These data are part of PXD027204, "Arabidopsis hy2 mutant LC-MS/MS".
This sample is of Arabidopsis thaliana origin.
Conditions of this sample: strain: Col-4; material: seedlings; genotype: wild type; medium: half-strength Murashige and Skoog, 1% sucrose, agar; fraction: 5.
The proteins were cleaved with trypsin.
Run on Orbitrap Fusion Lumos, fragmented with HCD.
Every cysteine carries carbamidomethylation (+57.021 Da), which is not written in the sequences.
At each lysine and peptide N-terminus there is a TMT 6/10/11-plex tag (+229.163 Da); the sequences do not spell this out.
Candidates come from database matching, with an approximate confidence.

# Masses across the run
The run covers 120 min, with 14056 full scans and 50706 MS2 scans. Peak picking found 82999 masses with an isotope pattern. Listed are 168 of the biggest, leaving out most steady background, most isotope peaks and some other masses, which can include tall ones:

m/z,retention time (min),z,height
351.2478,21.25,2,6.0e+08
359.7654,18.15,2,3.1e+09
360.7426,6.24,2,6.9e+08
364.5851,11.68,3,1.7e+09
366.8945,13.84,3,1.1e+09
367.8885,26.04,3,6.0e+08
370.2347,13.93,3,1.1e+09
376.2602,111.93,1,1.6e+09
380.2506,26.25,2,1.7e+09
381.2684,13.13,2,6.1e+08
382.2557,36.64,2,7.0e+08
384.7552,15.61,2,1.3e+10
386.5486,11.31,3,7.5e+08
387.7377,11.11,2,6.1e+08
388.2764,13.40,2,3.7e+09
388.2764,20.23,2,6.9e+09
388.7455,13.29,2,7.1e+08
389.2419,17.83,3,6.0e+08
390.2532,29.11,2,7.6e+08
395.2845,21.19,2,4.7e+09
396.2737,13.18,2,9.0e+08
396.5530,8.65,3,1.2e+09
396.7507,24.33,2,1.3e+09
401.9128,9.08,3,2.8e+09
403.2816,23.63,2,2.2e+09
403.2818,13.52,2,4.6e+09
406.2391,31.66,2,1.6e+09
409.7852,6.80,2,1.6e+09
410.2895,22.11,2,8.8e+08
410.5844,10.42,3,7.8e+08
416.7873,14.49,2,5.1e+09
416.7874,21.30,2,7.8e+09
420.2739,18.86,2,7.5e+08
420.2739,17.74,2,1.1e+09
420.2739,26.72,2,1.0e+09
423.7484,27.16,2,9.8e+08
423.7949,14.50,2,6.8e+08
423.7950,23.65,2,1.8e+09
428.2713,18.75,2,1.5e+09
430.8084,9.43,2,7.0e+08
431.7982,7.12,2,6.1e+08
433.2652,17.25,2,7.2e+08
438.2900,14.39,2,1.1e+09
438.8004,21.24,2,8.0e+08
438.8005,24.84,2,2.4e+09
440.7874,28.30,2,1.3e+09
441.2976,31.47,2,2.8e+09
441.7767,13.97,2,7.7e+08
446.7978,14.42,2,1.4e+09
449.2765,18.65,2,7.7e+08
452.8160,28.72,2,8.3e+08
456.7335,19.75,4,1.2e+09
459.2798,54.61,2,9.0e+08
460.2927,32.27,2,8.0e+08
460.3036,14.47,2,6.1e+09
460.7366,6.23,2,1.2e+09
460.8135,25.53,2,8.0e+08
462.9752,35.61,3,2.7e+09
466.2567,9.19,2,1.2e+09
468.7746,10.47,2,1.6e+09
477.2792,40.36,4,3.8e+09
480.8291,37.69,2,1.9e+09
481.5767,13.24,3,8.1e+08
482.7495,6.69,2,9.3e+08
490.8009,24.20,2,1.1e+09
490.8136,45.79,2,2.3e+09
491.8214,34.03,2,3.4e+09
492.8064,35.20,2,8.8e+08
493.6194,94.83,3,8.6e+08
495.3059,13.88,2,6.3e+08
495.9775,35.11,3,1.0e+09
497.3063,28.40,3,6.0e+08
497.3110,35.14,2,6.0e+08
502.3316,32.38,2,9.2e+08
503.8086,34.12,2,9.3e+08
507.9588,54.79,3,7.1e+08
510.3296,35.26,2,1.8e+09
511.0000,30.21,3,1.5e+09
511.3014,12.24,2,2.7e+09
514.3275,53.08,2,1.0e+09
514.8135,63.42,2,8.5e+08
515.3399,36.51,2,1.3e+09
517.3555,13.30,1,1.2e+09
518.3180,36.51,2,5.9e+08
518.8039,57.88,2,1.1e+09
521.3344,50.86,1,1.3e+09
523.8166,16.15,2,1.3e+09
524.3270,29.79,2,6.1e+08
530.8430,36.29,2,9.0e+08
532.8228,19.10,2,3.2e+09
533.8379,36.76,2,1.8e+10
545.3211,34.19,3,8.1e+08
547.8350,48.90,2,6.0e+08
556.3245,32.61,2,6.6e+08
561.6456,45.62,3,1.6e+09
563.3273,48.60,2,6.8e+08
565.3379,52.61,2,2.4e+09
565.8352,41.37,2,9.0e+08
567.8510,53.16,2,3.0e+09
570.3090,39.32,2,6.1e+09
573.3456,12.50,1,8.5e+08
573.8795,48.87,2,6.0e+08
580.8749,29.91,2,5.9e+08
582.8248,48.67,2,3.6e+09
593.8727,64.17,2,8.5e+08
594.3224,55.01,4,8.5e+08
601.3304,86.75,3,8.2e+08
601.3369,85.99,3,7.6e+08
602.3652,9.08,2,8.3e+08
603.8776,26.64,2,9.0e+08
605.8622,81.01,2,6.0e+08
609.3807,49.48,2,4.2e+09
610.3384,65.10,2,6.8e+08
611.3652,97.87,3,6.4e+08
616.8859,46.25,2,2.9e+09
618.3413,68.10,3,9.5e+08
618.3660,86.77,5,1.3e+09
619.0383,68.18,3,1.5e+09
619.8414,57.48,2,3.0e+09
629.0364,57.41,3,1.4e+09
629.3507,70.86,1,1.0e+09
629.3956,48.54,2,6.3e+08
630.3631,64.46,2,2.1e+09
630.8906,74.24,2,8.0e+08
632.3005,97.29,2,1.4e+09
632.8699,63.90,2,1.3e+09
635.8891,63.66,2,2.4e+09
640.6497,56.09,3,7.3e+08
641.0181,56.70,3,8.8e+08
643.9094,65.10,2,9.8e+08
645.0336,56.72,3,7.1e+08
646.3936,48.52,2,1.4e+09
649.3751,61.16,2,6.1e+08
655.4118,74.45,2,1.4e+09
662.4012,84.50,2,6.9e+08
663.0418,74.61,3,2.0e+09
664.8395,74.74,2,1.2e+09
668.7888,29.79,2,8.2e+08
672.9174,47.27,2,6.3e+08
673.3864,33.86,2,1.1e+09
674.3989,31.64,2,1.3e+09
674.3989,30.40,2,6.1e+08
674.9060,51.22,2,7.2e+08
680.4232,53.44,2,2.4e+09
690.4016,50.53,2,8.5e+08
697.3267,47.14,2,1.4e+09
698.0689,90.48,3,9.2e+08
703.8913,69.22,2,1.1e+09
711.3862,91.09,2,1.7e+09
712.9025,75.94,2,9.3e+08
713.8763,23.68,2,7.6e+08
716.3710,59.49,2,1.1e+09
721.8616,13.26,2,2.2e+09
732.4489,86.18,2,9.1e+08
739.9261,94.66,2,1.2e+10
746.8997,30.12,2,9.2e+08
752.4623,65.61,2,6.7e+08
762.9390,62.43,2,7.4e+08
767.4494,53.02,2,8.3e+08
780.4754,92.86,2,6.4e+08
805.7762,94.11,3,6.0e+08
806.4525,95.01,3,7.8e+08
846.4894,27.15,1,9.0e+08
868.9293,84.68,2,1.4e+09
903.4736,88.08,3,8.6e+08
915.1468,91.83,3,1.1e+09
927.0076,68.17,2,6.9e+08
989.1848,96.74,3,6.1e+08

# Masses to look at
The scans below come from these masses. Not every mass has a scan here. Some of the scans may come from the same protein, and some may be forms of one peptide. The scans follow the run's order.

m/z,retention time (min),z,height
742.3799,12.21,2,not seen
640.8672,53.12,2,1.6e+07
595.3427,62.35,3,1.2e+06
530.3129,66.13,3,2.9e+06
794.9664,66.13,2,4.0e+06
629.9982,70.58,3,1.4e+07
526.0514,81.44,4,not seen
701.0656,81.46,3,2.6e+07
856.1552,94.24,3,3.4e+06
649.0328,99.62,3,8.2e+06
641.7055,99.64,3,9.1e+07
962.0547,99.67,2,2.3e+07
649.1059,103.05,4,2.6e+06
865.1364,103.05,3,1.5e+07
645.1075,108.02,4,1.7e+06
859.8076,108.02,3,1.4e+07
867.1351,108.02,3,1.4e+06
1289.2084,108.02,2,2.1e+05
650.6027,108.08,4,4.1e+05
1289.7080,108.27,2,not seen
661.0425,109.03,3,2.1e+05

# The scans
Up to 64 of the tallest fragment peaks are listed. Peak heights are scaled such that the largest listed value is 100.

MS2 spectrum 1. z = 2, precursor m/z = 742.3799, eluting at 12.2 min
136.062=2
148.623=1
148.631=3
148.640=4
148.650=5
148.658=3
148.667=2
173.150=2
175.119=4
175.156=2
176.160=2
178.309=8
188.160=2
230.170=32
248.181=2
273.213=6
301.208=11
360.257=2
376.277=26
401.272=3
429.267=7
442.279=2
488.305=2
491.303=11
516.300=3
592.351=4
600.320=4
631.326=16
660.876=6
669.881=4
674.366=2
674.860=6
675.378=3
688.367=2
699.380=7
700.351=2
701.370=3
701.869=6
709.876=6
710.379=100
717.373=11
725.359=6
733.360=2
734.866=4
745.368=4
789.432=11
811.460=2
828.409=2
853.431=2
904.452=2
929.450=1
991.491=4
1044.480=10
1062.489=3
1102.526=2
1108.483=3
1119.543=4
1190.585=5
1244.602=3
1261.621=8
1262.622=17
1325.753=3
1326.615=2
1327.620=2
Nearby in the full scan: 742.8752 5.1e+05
Putative peptide: AQSDNM(ox)TDK
Estimated probability: 99%
Protein: Aspartate aminotransferase, chloroplastic (ASP5, P46248)
Peak annotations: intact tag at 230.170 | a(1) at 273.213 | b(1) at 301.208 | y(1) at 376.277 | a(2) at 401.272 | b(2) at 429.267 | a(3) at 488.305 | y(2) at 491.303 | b(3) at 516.300 | y(3) at 592.351 | b(4) at 631.326 | precursor-64(2+) at 710.379 | a(5) at 717.373 | b(5) at 745.368 | y(5)-64 at 789.432 | b(6)-64 at 828.409 | y(5) at 853.431 | b(7)-64 at 929.450 | y(7)-64 at 991.491 | b(8)-64 at 1044.480 | b(8) at 1108.483 | y(8)-64 at 1119.543

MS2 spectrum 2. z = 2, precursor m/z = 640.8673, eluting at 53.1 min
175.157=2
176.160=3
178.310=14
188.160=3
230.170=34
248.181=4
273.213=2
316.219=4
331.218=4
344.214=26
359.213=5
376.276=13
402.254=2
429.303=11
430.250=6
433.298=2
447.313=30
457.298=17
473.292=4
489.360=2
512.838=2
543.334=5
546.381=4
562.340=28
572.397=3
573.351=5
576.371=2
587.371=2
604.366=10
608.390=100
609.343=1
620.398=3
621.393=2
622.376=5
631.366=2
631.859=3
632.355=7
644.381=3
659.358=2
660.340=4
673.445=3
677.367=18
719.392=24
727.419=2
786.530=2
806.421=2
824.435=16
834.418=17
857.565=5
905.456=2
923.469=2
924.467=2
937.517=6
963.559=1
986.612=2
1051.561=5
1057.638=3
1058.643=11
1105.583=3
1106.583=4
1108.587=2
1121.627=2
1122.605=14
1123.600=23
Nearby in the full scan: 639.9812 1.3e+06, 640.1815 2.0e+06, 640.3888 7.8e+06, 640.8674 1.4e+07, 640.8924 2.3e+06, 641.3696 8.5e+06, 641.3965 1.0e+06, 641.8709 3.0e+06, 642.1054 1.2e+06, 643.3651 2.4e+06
Putative peptide: NIFN(deam)DAK
Estimated probability: 99%
Protein: Aspartate aminotransferase, chloroplastic (ASP5, P46248)
Peak annotations: intact tag at 230.170 | a(1) at 316.219 | b(1) at 344.214 | y(1) at 376.276 | a(2) at 429.303 | y(2) at 447.313 | b(2) at 457.298 | y(3) at 562.340 | a(3) at 576.371 | b(3) at 604.366 | precursor-18(2+) at 631.859 | precursor-17(2+) at 632.355 | y(4)-18 at 659.358 | y(4)-17 at 660.340 | y(4) at 677.367 | b(4) at 719.392 | y(5)-18 at 806.421 | y(5) at 824.435 | b(5) at 834.418 | b(6) at 905.456 | y(6) at 937.517

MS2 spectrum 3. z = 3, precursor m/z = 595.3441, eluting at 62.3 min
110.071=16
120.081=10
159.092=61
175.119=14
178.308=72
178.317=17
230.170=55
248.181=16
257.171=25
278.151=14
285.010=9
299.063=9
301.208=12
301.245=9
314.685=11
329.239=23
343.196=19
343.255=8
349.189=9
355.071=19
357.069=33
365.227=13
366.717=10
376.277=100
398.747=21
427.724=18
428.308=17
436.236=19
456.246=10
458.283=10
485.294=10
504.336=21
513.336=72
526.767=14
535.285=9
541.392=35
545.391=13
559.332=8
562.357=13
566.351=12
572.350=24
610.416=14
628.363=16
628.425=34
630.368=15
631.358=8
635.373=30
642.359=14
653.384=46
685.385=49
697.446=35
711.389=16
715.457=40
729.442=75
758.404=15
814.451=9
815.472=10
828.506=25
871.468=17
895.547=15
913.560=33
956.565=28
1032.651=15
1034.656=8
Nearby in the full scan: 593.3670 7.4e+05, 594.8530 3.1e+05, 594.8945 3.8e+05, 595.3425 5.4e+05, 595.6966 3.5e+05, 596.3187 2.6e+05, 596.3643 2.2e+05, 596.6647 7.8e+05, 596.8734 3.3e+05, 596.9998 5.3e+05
Putative peptide: VVISSPTWGN(deam)HK
Estimated probability: 99%
Protein: Aspartate aminotransferase, chloroplastic (ASP5, P46248)
Peak annotations: imm H at 110.071 | imm W at 159.092 | intact tag at 230.170 | y(2)(2+) at 257.171 | a(1) at 301.245 | y(3)(2+) at 314.685 | b(1) at 329.239 | y(4)(2+) at 343.196 | y(1) at 376.277 | y(5)-17(2+) at 427.724 | b(2) at 428.308 | y(5)(2+) at 436.236 | y(2) at 513.336 | y(7)(2+) at 535.285 | b(3) at 541.392 | b(4)-18 at 610.416 | y(3) at 628.363 | b(4) at 628.425 | y(4) at 685.385 | b(5)-18 at 697.446 | b(5) at 715.457 | y(5) at 871.468 | b(7)-18 at 895.547 | b(7) at 913.560

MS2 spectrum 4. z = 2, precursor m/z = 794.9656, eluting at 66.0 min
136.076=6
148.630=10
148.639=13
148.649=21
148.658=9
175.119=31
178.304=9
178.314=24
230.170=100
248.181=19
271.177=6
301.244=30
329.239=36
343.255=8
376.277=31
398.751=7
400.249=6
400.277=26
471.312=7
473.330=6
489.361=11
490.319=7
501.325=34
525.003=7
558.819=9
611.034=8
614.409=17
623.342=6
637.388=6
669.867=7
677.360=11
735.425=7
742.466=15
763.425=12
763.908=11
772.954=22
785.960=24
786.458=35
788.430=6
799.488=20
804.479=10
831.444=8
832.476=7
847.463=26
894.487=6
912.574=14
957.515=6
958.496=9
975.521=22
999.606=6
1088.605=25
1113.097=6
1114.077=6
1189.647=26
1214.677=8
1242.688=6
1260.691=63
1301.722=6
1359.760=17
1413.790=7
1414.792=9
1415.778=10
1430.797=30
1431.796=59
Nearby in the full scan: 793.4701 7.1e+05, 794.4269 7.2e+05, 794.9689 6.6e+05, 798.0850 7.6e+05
Putative peptide: VATIQGLSGTGSLR
Estimated probability: 99%
Protein: Aspartate aminotransferase, chloroplastic (ASP5, P46248)
Peak annotations: y(1) at 175.119 | intact tag at 230.170 | y(2)-17 at 271.177 | a(1) at 301.244 | b(1) at 329.239 | b(2) at 400.277 | a(3) at 473.330 | b(3) at 501.325 | b(4) at 614.409 | y(7) at 677.360 | b(5) at 742.466 | precursor-18(2+) at 785.960 | precursor-17(2+) at 786.458 | b(6) at 799.488 | y(9) at 847.463 | b(7) at 912.574 | y(10)-18 at 957.515 | y(10)-17 at 958.496 | y(10) at 975.521 | b(8) at 999.606 | y(11) at 1088.605 | y(12) at 1189.647 | y(13)-18 at 1242.688 | y(13) at 1260.691 | b(12) at 1301.722

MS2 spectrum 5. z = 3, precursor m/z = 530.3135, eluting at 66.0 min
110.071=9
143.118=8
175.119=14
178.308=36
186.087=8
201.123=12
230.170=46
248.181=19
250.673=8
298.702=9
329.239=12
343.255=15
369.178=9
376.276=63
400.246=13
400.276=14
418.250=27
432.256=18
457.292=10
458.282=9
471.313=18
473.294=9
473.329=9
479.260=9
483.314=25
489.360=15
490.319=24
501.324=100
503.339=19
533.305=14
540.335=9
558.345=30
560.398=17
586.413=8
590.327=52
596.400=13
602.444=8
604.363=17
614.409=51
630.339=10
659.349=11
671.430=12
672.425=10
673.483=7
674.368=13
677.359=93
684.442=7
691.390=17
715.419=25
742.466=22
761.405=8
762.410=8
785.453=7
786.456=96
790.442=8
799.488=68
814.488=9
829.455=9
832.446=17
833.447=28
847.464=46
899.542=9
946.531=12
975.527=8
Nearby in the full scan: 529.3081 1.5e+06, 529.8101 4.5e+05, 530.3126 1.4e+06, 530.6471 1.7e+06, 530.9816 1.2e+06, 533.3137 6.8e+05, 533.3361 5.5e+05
The same neutral mass as scan 4, at another charge and at about the same time. The peaks in common include that scan's b(3), b(4), b(5), b(6), y(1), y(7), y(9) and y(10).
Putative peptide: VATIQGLSGTGSLR
Estimated probability: 99%
Protein: Aspartate aminotransferase, chloroplastic (ASP5, P46248)
Peak annotations: y(1) at 175.119 | internal-QG at 186.087 | internal-LS at 201.123 | intact tag at 230.170 | b(1) at 329.239 | b(2) at 400.276 | y(4) at 432.256 | a(3) at 473.329 | y(10)-18(2+) at 479.260 | b(3)-18 at 483.314 | b(3) at 501.324 | y(5) at 533.305 | a(4) at 586.413 | y(6) at 590.327 | b(4)-18 at 596.400 | b(4) at 614.409 | y(7)-18 at 659.349 | y(7) at 677.359 | b(5) at 742.466 | y(8) at 790.442 | b(6) at 799.488 | y(9)-18 at 829.455 | y(9) at 847.464 | y(10) at 975.527

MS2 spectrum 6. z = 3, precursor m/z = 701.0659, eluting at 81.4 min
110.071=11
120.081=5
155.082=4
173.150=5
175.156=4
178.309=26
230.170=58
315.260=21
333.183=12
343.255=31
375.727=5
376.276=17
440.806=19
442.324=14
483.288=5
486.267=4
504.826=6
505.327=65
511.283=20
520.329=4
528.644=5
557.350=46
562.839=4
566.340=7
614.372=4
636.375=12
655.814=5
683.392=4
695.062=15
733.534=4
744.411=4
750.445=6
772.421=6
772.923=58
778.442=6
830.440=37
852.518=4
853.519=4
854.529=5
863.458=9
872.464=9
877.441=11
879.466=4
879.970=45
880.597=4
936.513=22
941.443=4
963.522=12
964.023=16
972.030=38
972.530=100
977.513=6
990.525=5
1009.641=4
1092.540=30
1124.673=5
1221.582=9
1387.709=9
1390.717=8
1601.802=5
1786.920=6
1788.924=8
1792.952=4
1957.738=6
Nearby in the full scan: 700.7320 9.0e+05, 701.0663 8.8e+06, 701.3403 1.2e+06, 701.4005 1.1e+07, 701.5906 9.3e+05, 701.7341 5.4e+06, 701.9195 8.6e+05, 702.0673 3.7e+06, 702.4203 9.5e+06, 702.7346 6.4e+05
Putative peptide: IVDGSEFDEFKK
Estimated probability: 99%
Protein: Methylcrotonoyl-CoA carboxylase beta chain, mitochondrial (MCCB, Q9LDD8)
Peak annotations: imm F at 120.081 | intact tag at 230.170 | a(1) at 315.260 | b(1) at 343.255 | y(1) at 376.276 | y(3)(2+) at 440.806 | b(2) at 442.324 | y(4)(2+) at 505.327 | b(3) at 557.350 | y(5)(2+) at 562.839 | b(4) at 614.372 | y(6)(2+) at 636.375 | b(5)-18 at 683.392 | precursor-18(3+) at 695.062 | y(2) at 733.534 | y(8)(2+) at 744.411 | y(9)(2+) at 772.923 | b(6) at 830.440 | b(11)(2+) at 863.458 | y(11)(2+) at 879.970 | y(3) at 880.597 | b(7) at 977.513 | y(4) at 1009.641 | b(8) at 1092.540 | y(5) at 1124.673 | b(9) at 1221.582

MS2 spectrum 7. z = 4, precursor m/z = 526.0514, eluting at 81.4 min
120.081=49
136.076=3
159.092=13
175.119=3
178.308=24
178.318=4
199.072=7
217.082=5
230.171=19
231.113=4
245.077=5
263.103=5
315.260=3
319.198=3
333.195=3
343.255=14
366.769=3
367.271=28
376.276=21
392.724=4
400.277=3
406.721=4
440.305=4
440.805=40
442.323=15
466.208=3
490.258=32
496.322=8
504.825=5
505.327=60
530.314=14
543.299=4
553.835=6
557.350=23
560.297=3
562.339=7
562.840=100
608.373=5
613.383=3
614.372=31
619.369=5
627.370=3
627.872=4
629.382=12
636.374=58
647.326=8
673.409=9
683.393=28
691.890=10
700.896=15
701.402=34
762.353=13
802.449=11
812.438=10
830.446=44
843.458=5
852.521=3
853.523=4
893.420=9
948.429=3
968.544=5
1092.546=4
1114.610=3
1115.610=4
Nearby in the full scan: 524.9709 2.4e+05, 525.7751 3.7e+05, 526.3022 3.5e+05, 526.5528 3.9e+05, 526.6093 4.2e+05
The same neutral mass as scan 6, in a different charge state and at about the same time. The peaks in common include scan 6's b(4), b(6), b(8), y(1), y(3)(2+), y(4)(2+), y(5)(2+) and y(6)(2+).
Putative peptide: IVDGSEFDEFKK
Estimated probability: 99%
Protein: Methylcrotonoyl-CoA carboxylase beta chain, mitochondrial (MCCB, Q9LDD8)
Peak annotations: imm F at 120.081 | internal-SE-18 at 199.072 | internal-SE at 217.082 | intact tag at 230.171 | internal-DE at 245.077 | internal-FD at 263.103 | a(1) at 315.260 | b(1) at 343.255 | y(2)(2+) at 367.271 | y(1) at 376.276 | y(3)(2+) at 440.805 | b(2) at 442.323 | y(4)-18(2+) at 496.322 | y(4)(2+) at 505.327 | y(5)-18(2+) at 553.835 | b(3) at 557.350 | y(5)(2+) at 562.840 | b(4) at 614.372 | y(6)-18(2+) at 627.370 | y(6)-18(2+) isotope at 627.872 | y(6)(2+) at 636.374 | a(5) at 673.409 | b(5)-18 at 683.393 | y(7)-18(2+) at 691.890 | y(7)(2+) at 700.896 | b(5) at 701.402 | a(6) at 802.449 | b(6)-18 at 812.438 | b(6) at 830.446 | b(8) at 1092.546

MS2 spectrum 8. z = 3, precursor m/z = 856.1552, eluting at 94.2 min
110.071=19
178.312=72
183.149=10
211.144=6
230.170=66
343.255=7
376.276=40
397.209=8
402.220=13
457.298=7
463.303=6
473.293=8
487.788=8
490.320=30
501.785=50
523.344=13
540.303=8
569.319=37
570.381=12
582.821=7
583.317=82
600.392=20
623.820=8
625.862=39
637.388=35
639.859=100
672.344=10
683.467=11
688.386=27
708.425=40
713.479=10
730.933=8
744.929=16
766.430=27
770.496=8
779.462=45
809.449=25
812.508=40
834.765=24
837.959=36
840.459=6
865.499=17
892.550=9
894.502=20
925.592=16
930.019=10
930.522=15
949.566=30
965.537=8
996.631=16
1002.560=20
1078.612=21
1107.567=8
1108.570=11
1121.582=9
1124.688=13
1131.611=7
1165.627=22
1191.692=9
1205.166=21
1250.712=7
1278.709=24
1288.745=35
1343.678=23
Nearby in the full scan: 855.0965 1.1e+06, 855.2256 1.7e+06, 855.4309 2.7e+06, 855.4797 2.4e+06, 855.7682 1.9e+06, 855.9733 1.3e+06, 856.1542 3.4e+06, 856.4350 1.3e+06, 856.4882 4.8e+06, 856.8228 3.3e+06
Putative peptide: GDNKEYLPIEGLAAFNK
Estimated probability: 99%
Protein: Aspartate aminotransferase, chloroplastic (ASP5, P46248)
Peak annotations: internal-LP-28 at 183.149 | internal-LP at 211.144 | intact tag at 230.170 | y(1) at 376.276 | internal-PIEG at 397.209 | b(2) at 402.220 | y(2)-17 at 473.293 | y(2) at 490.320 | b(5)(2+) at 501.785 | b(6)(2+) at 583.317 | y(3) at 637.388 | b(7)(2+) at 639.859 | b(8)(2+) at 688.386 | y(4) at 708.425 | b(9)(2+) at 744.929 | y(5) at 779.462 | b(10)(2+) at 809.449 | b(11)(2+) at 837.959 | y(6) at 892.550 | b(12)(2+) at 894.502 | b(13)(2+) at 930.019 | b(13)(2+) isotope at 930.522 | y(7) at 949.566 | b(14)(2+) at 965.537 | b(5) at 1002.560 | y(8) at 1078.612 | b(6) at 1165.627 | y(9) at 1191.692 | a(7) at 1250.712 | b(7) at 1278.709 | y(10) at 1288.745
Apparently also in the isolation window: VQLLEIAQVPDEHVNEFK, charge 3, m/z 856.15; its peaks: b(2) at 457.298 | y(2) at 523.344 | b(3) at 570.381 | b(4) at 683.467 | y(4) at 766.430 | b(5) at 812.508 | y(5) at 865.499 | b(6) at 925.592 | b(7) at 996.631 | b(8) at 1124.688 | y(9) at 1343.678

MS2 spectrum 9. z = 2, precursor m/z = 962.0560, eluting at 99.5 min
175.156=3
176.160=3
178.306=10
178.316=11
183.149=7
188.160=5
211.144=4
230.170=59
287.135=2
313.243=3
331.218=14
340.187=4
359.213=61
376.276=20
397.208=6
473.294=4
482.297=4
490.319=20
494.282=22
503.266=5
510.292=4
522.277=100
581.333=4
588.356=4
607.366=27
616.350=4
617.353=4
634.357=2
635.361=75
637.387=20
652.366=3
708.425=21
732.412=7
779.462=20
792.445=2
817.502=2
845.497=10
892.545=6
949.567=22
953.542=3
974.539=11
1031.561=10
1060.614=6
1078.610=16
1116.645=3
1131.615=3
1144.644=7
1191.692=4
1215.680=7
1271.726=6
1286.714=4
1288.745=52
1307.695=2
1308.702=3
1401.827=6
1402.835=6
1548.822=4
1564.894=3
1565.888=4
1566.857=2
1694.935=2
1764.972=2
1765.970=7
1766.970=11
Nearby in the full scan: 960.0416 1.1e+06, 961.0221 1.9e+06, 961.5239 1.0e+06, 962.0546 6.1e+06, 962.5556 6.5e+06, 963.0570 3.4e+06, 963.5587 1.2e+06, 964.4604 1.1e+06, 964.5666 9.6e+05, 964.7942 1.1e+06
Compared with scan 8, this peptide measures about 643.35 Da lighter. Shared peaks include scan 8's y(3), y(4), y(5), y(6), y(7), y(8), y(9) and y(10). Shifted by that mass: scan 8's b(5) to 359.213 (b(1) here), b(6) to 522.277 (b(2) here), b(7) to 635.361 (b(3) here).
Putative peptide: EYLPIEGLAAFNK
Estimated probability: 99%
Protein: Aspartate aminotransferase, chloroplastic (ASP5, P46248)
Peak annotations: internal-LP-28 at 183.149 | internal-LP at 211.144 | intact tag at 230.170 | a(1) at 331.218 | internal-PIE at 340.187 | b(1) at 359.213 | y(1) at 376.276 | internal-PIEG at 397.208 | y(2)-17 at 473.294 | y(2) at 490.319 | a(2) at 494.282 | internal-PIEGL at 510.292 | b(2) at 522.277 | internal-PIEGLA at 581.333 | a(3) at 607.366 | b(3)-18 at 617.353 | b(3) at 635.361 | y(3) at 637.387 | y(4) at 708.425 | b(4) at 732.412 | y(5) at 779.462 | a(5) at 817.502 | b(5) at 845.497 | y(6) at 892.545 | y(7) at 949.567 | precursor-17(2+) at 953.542 | b(6) at 974.539 | b(7) at 1031.561 | y(8) at 1078.610 | a(8) at 1116.645 | b(8) at 1144.644 | y(9) at 1191.692 | b(9) at 1215.680 | y(10)-17 at 1271.726 | b(10) at 1286.714 | y(10) at 1288.745 | y(11) at 1401.827 | y(11) isotope at 1402.835 | y(12) at 1564.894 | y(12) isotope at 1565.888

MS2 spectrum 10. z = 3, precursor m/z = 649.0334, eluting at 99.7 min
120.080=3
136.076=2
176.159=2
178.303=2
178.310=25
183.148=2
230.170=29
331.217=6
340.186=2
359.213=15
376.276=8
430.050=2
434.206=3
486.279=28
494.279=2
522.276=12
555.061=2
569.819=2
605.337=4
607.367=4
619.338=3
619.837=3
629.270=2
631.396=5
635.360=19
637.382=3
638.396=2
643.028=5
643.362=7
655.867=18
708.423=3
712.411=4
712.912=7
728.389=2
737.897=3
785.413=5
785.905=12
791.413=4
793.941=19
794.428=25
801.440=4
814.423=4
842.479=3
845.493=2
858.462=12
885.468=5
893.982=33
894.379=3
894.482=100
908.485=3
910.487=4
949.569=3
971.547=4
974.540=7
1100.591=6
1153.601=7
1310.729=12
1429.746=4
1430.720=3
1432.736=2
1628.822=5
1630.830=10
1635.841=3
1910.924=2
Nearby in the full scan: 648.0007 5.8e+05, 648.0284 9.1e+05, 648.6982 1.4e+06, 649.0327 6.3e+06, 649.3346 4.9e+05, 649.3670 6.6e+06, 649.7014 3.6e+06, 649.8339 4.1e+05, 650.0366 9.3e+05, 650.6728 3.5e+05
Putative peptide: no confident match

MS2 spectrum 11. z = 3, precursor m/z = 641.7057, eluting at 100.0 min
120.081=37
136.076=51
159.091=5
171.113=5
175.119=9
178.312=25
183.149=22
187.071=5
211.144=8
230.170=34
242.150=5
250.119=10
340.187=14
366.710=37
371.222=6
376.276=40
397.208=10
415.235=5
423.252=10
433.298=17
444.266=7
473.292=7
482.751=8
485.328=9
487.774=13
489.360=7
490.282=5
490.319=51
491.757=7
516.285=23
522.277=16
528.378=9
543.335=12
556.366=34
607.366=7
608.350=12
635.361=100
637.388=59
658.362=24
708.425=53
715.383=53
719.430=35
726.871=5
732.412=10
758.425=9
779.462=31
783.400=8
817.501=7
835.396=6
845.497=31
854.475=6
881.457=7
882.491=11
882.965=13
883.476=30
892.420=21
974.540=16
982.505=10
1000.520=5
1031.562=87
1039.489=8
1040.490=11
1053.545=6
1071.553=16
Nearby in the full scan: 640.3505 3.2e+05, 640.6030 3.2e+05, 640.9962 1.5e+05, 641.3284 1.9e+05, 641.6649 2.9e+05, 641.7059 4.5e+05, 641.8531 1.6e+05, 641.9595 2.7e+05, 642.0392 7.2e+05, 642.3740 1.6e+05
The same neutral mass as scan 9, in a different charge state and at about the same time. Recurring here: that scan's b(5), b(6), b(7), y(1), y(2), y(3), y(4) and y(5).
Putative peptide: EYLPIEGLAAFNK
Estimated probability: 99%
Protein: Aspartate aminotransferase, chloroplastic (ASP5, P46248)
Peak annotations: imm F at 120.081 | imm Y at 136.076 | internal-GL at 171.113 | internal-LP-28 at 183.149 | internal-EG at 187.071 | internal-LP at 211.144 | intact tag at 230.170 | internal-GLA at 242.150 | internal-PIE at 340.187 | y(1) at 376.276 | internal-PIEG at 397.208 | y(2)-17 at 473.292 | y(2) at 490.319 | b(2) at 522.277 | a(3) at 607.366 | b(3) at 635.361 | y(3) at 637.388 | y(4) at 708.425 | b(4) at 732.412 | y(5) at 779.462 | a(5) at 817.501 | b(5) at 845.497 | b(6) at 974.540 | b(7) at 1031.562

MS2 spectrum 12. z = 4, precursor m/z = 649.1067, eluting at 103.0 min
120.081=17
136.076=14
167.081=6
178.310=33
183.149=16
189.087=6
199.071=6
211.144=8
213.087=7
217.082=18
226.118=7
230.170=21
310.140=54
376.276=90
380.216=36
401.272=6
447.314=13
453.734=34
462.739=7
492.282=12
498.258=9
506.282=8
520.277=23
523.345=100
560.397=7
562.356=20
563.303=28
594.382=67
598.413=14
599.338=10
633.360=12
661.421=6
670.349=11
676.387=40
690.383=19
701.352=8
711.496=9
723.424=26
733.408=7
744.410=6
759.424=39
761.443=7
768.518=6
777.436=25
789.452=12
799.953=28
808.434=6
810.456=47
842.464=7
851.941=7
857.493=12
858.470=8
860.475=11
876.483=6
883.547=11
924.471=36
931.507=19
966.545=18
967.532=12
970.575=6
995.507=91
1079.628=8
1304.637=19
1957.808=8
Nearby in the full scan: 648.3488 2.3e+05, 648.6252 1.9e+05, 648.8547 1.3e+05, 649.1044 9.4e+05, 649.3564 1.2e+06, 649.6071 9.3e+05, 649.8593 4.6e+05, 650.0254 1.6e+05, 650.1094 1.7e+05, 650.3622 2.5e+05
Putative peptide: FEGITM(ox)APPDPILGVSEAFK
Estimated probability: 99%
Protein: Aspartate aminotransferase, chloroplastic (ASP5, P46248)
Peak annotations: imm F at 120.081 | internal-PI-28 at 183.149 | internal-SE-28 at 189.087 | internal-SE-18 at 199.071 | internal-PI at 211.144 | internal-PD at 213.087 | internal-SE at 217.082 | intact tag at 230.170 | internal-PPD at 310.140 | y(1) at 376.276 | b(2) at 506.282 | internal-PPDPI at 520.277 | y(2) at 523.345 | b(3) at 563.303 | y(3) at 594.382 | internal-PPDPIL at 633.360 | b(4) at 676.387 | y(4) at 723.424 | b(5)-18 at 759.424 | b(5) at 777.436 | y(13)(2+) at 799.953 | y(5) at 810.456 | b(6)-64 at 860.475 | b(6) at 924.471 | b(7)-64 at 931.507 | y(7) at 966.545 | b(7) at 995.507 | y(8) at 1079.628 | b(10) at 1304.637

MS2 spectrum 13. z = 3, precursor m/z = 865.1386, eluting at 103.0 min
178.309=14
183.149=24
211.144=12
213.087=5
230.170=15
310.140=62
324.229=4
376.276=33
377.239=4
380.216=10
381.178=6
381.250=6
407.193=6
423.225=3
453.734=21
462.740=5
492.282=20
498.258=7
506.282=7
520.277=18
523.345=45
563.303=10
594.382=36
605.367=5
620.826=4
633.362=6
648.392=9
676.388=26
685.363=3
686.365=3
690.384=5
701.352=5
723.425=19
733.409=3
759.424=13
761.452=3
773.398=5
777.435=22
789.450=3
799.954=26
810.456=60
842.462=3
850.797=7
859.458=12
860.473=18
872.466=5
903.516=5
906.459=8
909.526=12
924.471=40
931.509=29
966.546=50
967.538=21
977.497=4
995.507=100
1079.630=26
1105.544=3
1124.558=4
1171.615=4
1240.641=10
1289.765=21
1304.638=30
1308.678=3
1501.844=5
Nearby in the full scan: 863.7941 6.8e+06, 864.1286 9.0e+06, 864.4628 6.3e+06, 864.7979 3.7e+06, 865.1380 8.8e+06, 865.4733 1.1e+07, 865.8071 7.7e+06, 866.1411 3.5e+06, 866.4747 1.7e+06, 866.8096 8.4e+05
The same neutral mass as scan 12, in a different charge state and at about the same time. Shared peaks include that scan's y(1), y(2), y(3), y(4), y(5), y(7), y(8) and y(13)(2+).
Putative peptide: FEGITM(ox)APPDPILGVSEAFK
Estimated probability: 99%
Protein: Aspartate aminotransferase, chloroplastic (ASP5, P46248)
Peak annotations: internal-PI-28 at 183.149 | internal-PI at 211.144 | internal-PD at 213.087 | intact tag at 230.170 | internal-PPD at 310.140 | internal-PIL at 324.229 | y(1) at 376.276 | b(1) at 377.239 | internal-APPD at 381.178 | internal-PILG at 381.250 | internal-PPDP at 407.193 | internal-PDPI at 423.225 | b(2) at 506.282 | internal-PPDPI at 520.277 | y(2) at 523.345 | b(3) at 563.303 | y(3) at 594.382 | internal-PPDPIL at 633.362 | a(4) at 648.392 | b(4) at 676.388 | y(4) at 723.425 | b(5)-18 at 759.424 | b(5) at 777.435 | y(13)(2+) at 799.954 | y(5) at 810.456 | precursor-17(3+) at 859.458 | b(6)-64 at 860.473 | b(6)-18 at 906.459 | y(6) at 909.526 | b(6) at 924.471 | b(7)-64 at 931.509 | y(7) at 966.546 | b(7)-18 at 977.497 | b(7) at 995.507 | y(8) at 1079.630 | b(10)-64 at 1240.641 | y(10) at 1289.765 | b(10) at 1304.638 | y(12) at 1501.844

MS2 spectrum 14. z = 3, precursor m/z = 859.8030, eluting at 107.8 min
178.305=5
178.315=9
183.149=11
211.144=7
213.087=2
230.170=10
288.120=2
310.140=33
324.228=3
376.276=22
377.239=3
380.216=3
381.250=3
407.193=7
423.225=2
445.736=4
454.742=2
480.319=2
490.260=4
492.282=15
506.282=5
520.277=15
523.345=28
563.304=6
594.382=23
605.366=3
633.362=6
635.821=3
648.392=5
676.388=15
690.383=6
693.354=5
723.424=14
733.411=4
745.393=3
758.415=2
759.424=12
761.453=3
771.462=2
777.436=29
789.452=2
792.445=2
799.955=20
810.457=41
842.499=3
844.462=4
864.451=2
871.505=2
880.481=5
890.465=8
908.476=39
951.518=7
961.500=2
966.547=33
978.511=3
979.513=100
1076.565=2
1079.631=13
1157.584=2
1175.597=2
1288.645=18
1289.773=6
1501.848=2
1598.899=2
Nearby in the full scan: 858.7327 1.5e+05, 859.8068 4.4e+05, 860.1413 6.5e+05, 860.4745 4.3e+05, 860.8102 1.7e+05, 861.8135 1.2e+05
Against scan 13, this peptide measures about 16.01 Da lighter. The peaks in common include scan 13's y(3), y(4), y(5), y(7), y(8), y(10), y(12) and y(13)(2+). Shifted by that mass: scan 13's b(6) to 908.476, b(7) to 979.513, b(10) to 1288.645.
Putative peptide: FEGITMAPPDPILGVSEAFK
Estimated probability: 90%
Protein: Aspartate aminotransferase, chloroplastic (ASP5, P46248)
Peak annotations: internal-PI-28 at 183.149 | internal-PI at 211.144 | internal-PD at 213.087 | intact tag at 230.170 | internal-SEA at 288.120 | internal-PPD at 310.140 | internal-PIL at 324.228 | y(1) at 376.276 | b(1) at 377.239 | internal-PILG at 381.250 | internal-PPDP at 407.193 | internal-PDPI at 423.225 | internal-PILGV at 480.319 | b(2) at 506.282 | internal-PPDPI at 520.277 | y(2) at 523.345 | b(3) at 563.304 | y(3) at 594.382 | internal-PPDPIL at 633.362 | a(4) at 648.392 | b(4) at 676.388 | y(4) at 723.424 | b(5)-18 at 759.424 | b(5) at 777.436 | y(5)-18 at 792.445 | y(13)(2+) at 799.955 | y(5) at 810.457 | a(6) at 880.481 | b(6)-18 at 890.465 | b(6) at 908.476 | y(16)(2+) at 951.518 | b(7)-18 at 961.500 | y(7) at 966.547 | b(7) at 979.513 | b(8) at 1076.565 | y(8) at 1079.631 | b(10) at 1288.645 | y(10) at 1289.773 | y(12) at 1501.848 | y(13) at 1598.899

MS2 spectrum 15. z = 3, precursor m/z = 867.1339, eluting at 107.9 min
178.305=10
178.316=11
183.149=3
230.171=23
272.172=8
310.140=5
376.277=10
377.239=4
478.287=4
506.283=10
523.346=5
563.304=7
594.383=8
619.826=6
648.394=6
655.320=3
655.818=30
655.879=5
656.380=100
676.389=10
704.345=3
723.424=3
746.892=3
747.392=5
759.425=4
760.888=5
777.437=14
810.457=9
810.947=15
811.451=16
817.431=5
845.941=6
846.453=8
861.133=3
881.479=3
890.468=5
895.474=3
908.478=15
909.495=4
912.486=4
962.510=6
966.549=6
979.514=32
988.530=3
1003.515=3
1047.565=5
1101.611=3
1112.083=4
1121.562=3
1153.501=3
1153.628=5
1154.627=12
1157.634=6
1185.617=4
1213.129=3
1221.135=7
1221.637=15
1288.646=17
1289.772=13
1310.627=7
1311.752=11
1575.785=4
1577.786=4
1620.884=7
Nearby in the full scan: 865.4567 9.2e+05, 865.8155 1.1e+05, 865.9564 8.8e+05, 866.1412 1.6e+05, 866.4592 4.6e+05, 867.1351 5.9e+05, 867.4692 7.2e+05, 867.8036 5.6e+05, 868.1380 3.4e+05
Putative peptide: unidentified

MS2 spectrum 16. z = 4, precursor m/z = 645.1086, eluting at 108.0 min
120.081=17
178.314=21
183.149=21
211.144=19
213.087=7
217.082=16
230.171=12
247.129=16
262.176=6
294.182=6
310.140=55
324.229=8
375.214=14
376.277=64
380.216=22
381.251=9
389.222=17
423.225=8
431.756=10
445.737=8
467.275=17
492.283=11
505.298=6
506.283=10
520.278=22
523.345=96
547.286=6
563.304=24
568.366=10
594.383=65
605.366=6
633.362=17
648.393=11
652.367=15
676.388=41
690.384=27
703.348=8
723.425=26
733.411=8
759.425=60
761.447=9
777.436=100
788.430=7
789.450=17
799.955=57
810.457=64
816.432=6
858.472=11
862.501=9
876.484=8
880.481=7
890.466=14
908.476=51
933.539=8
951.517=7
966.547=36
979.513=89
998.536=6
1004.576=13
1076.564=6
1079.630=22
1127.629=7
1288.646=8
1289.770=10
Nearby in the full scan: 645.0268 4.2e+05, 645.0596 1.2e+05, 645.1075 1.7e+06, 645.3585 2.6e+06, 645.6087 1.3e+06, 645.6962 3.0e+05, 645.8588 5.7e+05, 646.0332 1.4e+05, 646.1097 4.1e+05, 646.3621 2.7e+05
The same neutral mass as scan 14, at another charge and at about the same time. The peaks in common include that scan's y(3), y(4), y(5), y(7), y(8), y(10), y(13)(2+) and y(16)(2+).
Putative peptide: FEGITMAPPDPILGVSEAFK
Estimated probability: 99%
Protein: Aspartate aminotransferase, chloroplastic (ASP5, P46248)
Peak annotations: imm F at 120.081 | internal-PI-28 at 183.149 | internal-PI at 211.144 | internal-PD at 213.087 | internal-SE at 217.082 | intact tag at 230.171 | y(2)(2+) at 262.176 | internal-PPD at 310.140 | internal-PIL at 324.229 | y(1) at 376.277 | internal-PILG at 381.251 | internal-PDPI at 423.225 | b(2) at 506.283 | internal-PPDPI at 520.278 | y(2) at 523.345 | b(3) at 563.304 | y(3) at 594.383 | internal-PPDPIL at 633.362 | a(4) at 648.393 | b(4) at 676.388 | y(4) at 723.425 | b(5)-18 at 759.425 | b(5) at 777.436 | y(13)(2+) at 799.955 | y(5) at 810.457 | a(6) at 880.481 | b(6)-18 at 890.466 | b(6) at 908.476 | y(16)(2+) at 951.517 | y(7) at 966.547 | b(7) at 979.513 | b(8) at 1076.564 | y(8) at 1079.630 | b(10) at 1288.646 | y(10) at 1289.770

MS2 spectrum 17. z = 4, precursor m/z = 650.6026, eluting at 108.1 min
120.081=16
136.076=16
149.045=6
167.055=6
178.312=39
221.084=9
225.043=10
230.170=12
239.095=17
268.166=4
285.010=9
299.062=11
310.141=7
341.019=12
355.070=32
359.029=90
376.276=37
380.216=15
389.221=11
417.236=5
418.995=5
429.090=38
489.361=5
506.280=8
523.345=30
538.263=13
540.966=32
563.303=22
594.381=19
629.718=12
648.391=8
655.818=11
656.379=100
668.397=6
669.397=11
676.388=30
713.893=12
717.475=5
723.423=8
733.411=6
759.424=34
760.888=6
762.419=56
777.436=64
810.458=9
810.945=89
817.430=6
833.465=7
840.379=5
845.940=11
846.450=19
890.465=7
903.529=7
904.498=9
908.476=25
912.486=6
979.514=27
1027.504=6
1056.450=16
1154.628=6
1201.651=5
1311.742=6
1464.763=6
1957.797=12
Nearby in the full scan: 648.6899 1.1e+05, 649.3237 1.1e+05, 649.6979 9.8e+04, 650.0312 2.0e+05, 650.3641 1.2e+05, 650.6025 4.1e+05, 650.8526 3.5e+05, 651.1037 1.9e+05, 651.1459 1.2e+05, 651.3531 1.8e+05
Putative peptide: none found

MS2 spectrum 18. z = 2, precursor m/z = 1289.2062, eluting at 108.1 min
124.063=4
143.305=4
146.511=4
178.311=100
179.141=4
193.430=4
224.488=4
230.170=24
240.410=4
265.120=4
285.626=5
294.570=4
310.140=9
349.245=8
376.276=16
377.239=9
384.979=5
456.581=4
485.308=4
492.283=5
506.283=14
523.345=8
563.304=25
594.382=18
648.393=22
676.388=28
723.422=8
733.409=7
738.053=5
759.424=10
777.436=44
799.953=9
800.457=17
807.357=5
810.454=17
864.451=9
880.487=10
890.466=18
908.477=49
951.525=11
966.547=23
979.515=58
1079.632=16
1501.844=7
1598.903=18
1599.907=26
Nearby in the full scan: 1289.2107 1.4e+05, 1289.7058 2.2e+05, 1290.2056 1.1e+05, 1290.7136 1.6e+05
Same neutral mass as scan 16, in a different charge state and at about the same time. The peaks in common include that scan's y(2), y(3), y(4), y(5), y(7), y(8), y(13)(2+) and y(16)(2+).
Putative peptide: FEGITMAPPDPILGVSEAFK
Estimated probability: 99%
Protein: Aspartate aminotransferase, chloroplastic (ASP5, P46248)
Peak annotations: intact tag at 230.170 | internal-PPD at 310.140 | a(1) at 349.245 | y(1) at 376.276 | b(1) at 377.239 | b(2) at 506.283 | y(2) at 523.345 | b(3) at 563.304 | y(3) at 594.382 | a(4) at 648.393 | b(4) at 676.388 | y(4) at 723.422 | b(5)-18 at 759.424 | b(5) at 777.436 | y(13)(2+) at 799.953 | y(13)(2+) isotope at 800.457 | y(5) at 810.454 | a(6) at 880.487 | b(6)-18 at 890.466 | b(6) at 908.477 | y(16)(2+) at 951.525 | y(7) at 966.547 | b(7) at 979.515 | y(8) at 1079.632 | y(12) at 1501.844 | y(13) at 1598.903 | y(13) isotope at 1599.907

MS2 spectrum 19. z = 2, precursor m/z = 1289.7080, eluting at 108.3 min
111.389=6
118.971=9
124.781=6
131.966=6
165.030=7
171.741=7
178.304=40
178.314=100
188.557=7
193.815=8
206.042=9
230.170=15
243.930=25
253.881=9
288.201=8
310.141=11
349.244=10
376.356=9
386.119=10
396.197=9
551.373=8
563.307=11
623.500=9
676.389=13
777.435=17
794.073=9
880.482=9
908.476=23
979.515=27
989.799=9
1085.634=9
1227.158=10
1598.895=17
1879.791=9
Putative peptide: FEGITMAPPDPILGVSEAFK with an M+1 precursor
Estimated probability: 90%
Protein: Aspartate aminotransferase, chloroplastic (ASP5, P46248)
Peak annotations: intact tag at 230.170 | internal-PPD at 310.141 | a(1) at 349.244 | b(3) at 563.307 | b(4) at 676.389 | b(5) at 777.435 | a(6) at 880.482 | b(6) at 908.476 | b(7) at 979.515 | y(13) at 1598.895

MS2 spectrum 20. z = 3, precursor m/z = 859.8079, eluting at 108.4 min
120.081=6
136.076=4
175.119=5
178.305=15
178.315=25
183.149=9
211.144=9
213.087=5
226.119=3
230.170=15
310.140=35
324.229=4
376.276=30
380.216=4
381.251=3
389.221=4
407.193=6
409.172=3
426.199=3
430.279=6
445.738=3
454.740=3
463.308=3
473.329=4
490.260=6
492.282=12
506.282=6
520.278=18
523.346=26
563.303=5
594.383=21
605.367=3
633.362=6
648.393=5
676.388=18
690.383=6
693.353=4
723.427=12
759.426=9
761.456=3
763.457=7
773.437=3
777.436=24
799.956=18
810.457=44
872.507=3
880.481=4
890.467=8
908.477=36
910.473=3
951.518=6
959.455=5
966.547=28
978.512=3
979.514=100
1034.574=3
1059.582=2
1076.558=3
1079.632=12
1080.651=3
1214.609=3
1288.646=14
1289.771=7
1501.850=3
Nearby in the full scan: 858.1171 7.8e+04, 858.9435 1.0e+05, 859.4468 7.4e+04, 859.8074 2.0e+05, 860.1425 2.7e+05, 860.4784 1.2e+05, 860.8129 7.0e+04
Same neutral mass as scan 16, at another charge and at about the same time. Recurring here: that scan's y(3), y(4), y(5), y(7), y(8), y(10), y(13)(2+) and y(16)(2+).
Putative peptide: FEGITMAPPDPILGVSEAFK
Estimated probability: 99%
Protein: Aspartate aminotransferase, chloroplastic (ASP5, P46248)
Peak annotations: imm F at 120.081 | internal-PI-28 at 183.149 | internal-PI at 211.144 | internal-PD at 213.087 | intact tag at 230.170 | internal-PPD at 310.140 | internal-PIL at 324.229 | y(1) at 376.276 | internal-PILG at 381.251 | internal-PPDP at 407.193 | b(2) at 506.282 | internal-PPDPI at 520.278 | y(2) at 523.346 | b(3) at 563.303 | y(3) at 594.383 | internal-PPDPIL at 633.362 | a(4) at 648.393 | b(4) at 676.388 | y(4) at 723.427 | b(5)-18 at 759.426 | b(5) at 777.436 | y(13)(2+) at 799.956 | y(5) at 810.457 | a(6) at 880.481 | b(6)-18 at 890.467 | b(6) at 908.477 | y(16)(2+) at 951.518 | y(7) at 966.547 | b(7) at 979.514 | b(8) at 1076.558 | y(8) at 1079.632 | b(10) at 1288.646 | y(10) at 1289.771 | y(12) at 1501.850

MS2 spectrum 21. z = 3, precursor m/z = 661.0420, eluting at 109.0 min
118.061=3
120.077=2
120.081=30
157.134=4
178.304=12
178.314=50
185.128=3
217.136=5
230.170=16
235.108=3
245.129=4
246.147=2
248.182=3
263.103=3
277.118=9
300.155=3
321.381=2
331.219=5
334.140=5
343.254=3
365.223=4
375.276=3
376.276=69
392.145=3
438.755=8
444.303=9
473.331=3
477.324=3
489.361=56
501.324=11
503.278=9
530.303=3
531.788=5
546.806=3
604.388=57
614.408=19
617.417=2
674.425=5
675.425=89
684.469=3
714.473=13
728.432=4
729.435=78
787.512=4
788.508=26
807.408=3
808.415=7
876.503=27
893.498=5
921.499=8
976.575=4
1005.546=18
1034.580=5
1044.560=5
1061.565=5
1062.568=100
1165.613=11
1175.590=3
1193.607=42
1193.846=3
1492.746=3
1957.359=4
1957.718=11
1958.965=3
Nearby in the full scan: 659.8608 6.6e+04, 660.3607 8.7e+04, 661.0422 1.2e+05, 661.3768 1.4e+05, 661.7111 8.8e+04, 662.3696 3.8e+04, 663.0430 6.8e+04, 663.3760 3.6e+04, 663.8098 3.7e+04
Putative peptide: TIGLDFEGMIADIK
Estimated probability: 99%
Protein: Aspartate aminotransferase, chloroplastic (ASP5, P46248)
Peak annotations: imm F at 120.081 | internal-IA-28 at 157.134 | internal-IA at 185.128 | intact tag at 230.170 | internal-DF-28 at 235.108 | internal-DF at 263.103 | internal-FE at 277.118 | internal-IAD at 300.155 | b(1) at 331.219 | internal-FEG at 334.140 | y(1) at 376.276 | internal-DFE at 392.145 | b(2) at 444.303 | a(3) at 473.331 | y(2) at 489.361 | b(3) at 501.324 | y(3) at 604.388 | b(4) at 614.408 | y(4) at 675.425 | b(5) at 729.435 | y(5) at 788.508 | b(6) at 876.503 | y(7) at 976.575 | b(7) at 1005.546 | a(8) at 1034.580 | b(8)-18 at 1044.560 | b(8) at 1062.568 | a(9) at 1165.613 | b(9)-18 at 1175.590 | b(9) at 1193.607 | b(12) at 1492.746

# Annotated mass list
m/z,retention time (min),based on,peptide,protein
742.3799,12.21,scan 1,AQSDNM(ox)TDK,ASP5
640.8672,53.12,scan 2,NIFN(deam)DAK,ASP5
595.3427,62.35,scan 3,VVISSPTWGN(deam)HK,ASP5
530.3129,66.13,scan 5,VATIQGLSGTGSLR,ASP5
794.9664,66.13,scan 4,VATIQGLSGTGSLR,ASP5
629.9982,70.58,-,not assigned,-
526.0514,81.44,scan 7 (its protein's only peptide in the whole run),IVDGSEFDEFKK,MCCB (rests on one peptide)
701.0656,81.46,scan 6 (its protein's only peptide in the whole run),IVDGSEFDEFKK,MCCB (rests on one peptide)
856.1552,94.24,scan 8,GDNKEYLPIEGLAAFNK,ASP5
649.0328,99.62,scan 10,not assigned,-
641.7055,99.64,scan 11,EYLPIEGLAAFNK,ASP5
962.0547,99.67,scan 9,EYLPIEGLAAFNK,ASP5
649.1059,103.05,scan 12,FEGITM(ox)APPDPILGVSEAFK,ASP5
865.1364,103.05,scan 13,FEGITM(ox)APPDPILGVSEAFK,ASP5
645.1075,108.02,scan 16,FEGITMAPPDPILGVSEAFK,ASP5
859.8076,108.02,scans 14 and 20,FEGITMAPPDPILGVSEAFK,ASP5
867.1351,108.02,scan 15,not assigned,-
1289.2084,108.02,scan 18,FEGITMAPPDPILGVSEAFK,ASP5
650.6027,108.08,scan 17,not assigned,-
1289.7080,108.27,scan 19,FEGITMAPPDPILGVSEAFK with an M+1 precursor,ASP5
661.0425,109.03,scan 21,TIGLDFEGMIADIK,ASP5

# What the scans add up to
- Scans 1, 2, 3, 4, 5, 8, 9, 11, 12, 13, 14, 16, 18, 19, 20 and 21: 8 peptides of Aspartate aminotransferase, chloroplastic (ASP5, P46248). These scans cover residues 53-72, 111-127, 146-159, 174-192, 205-218 and 409-417 of its 453 residues.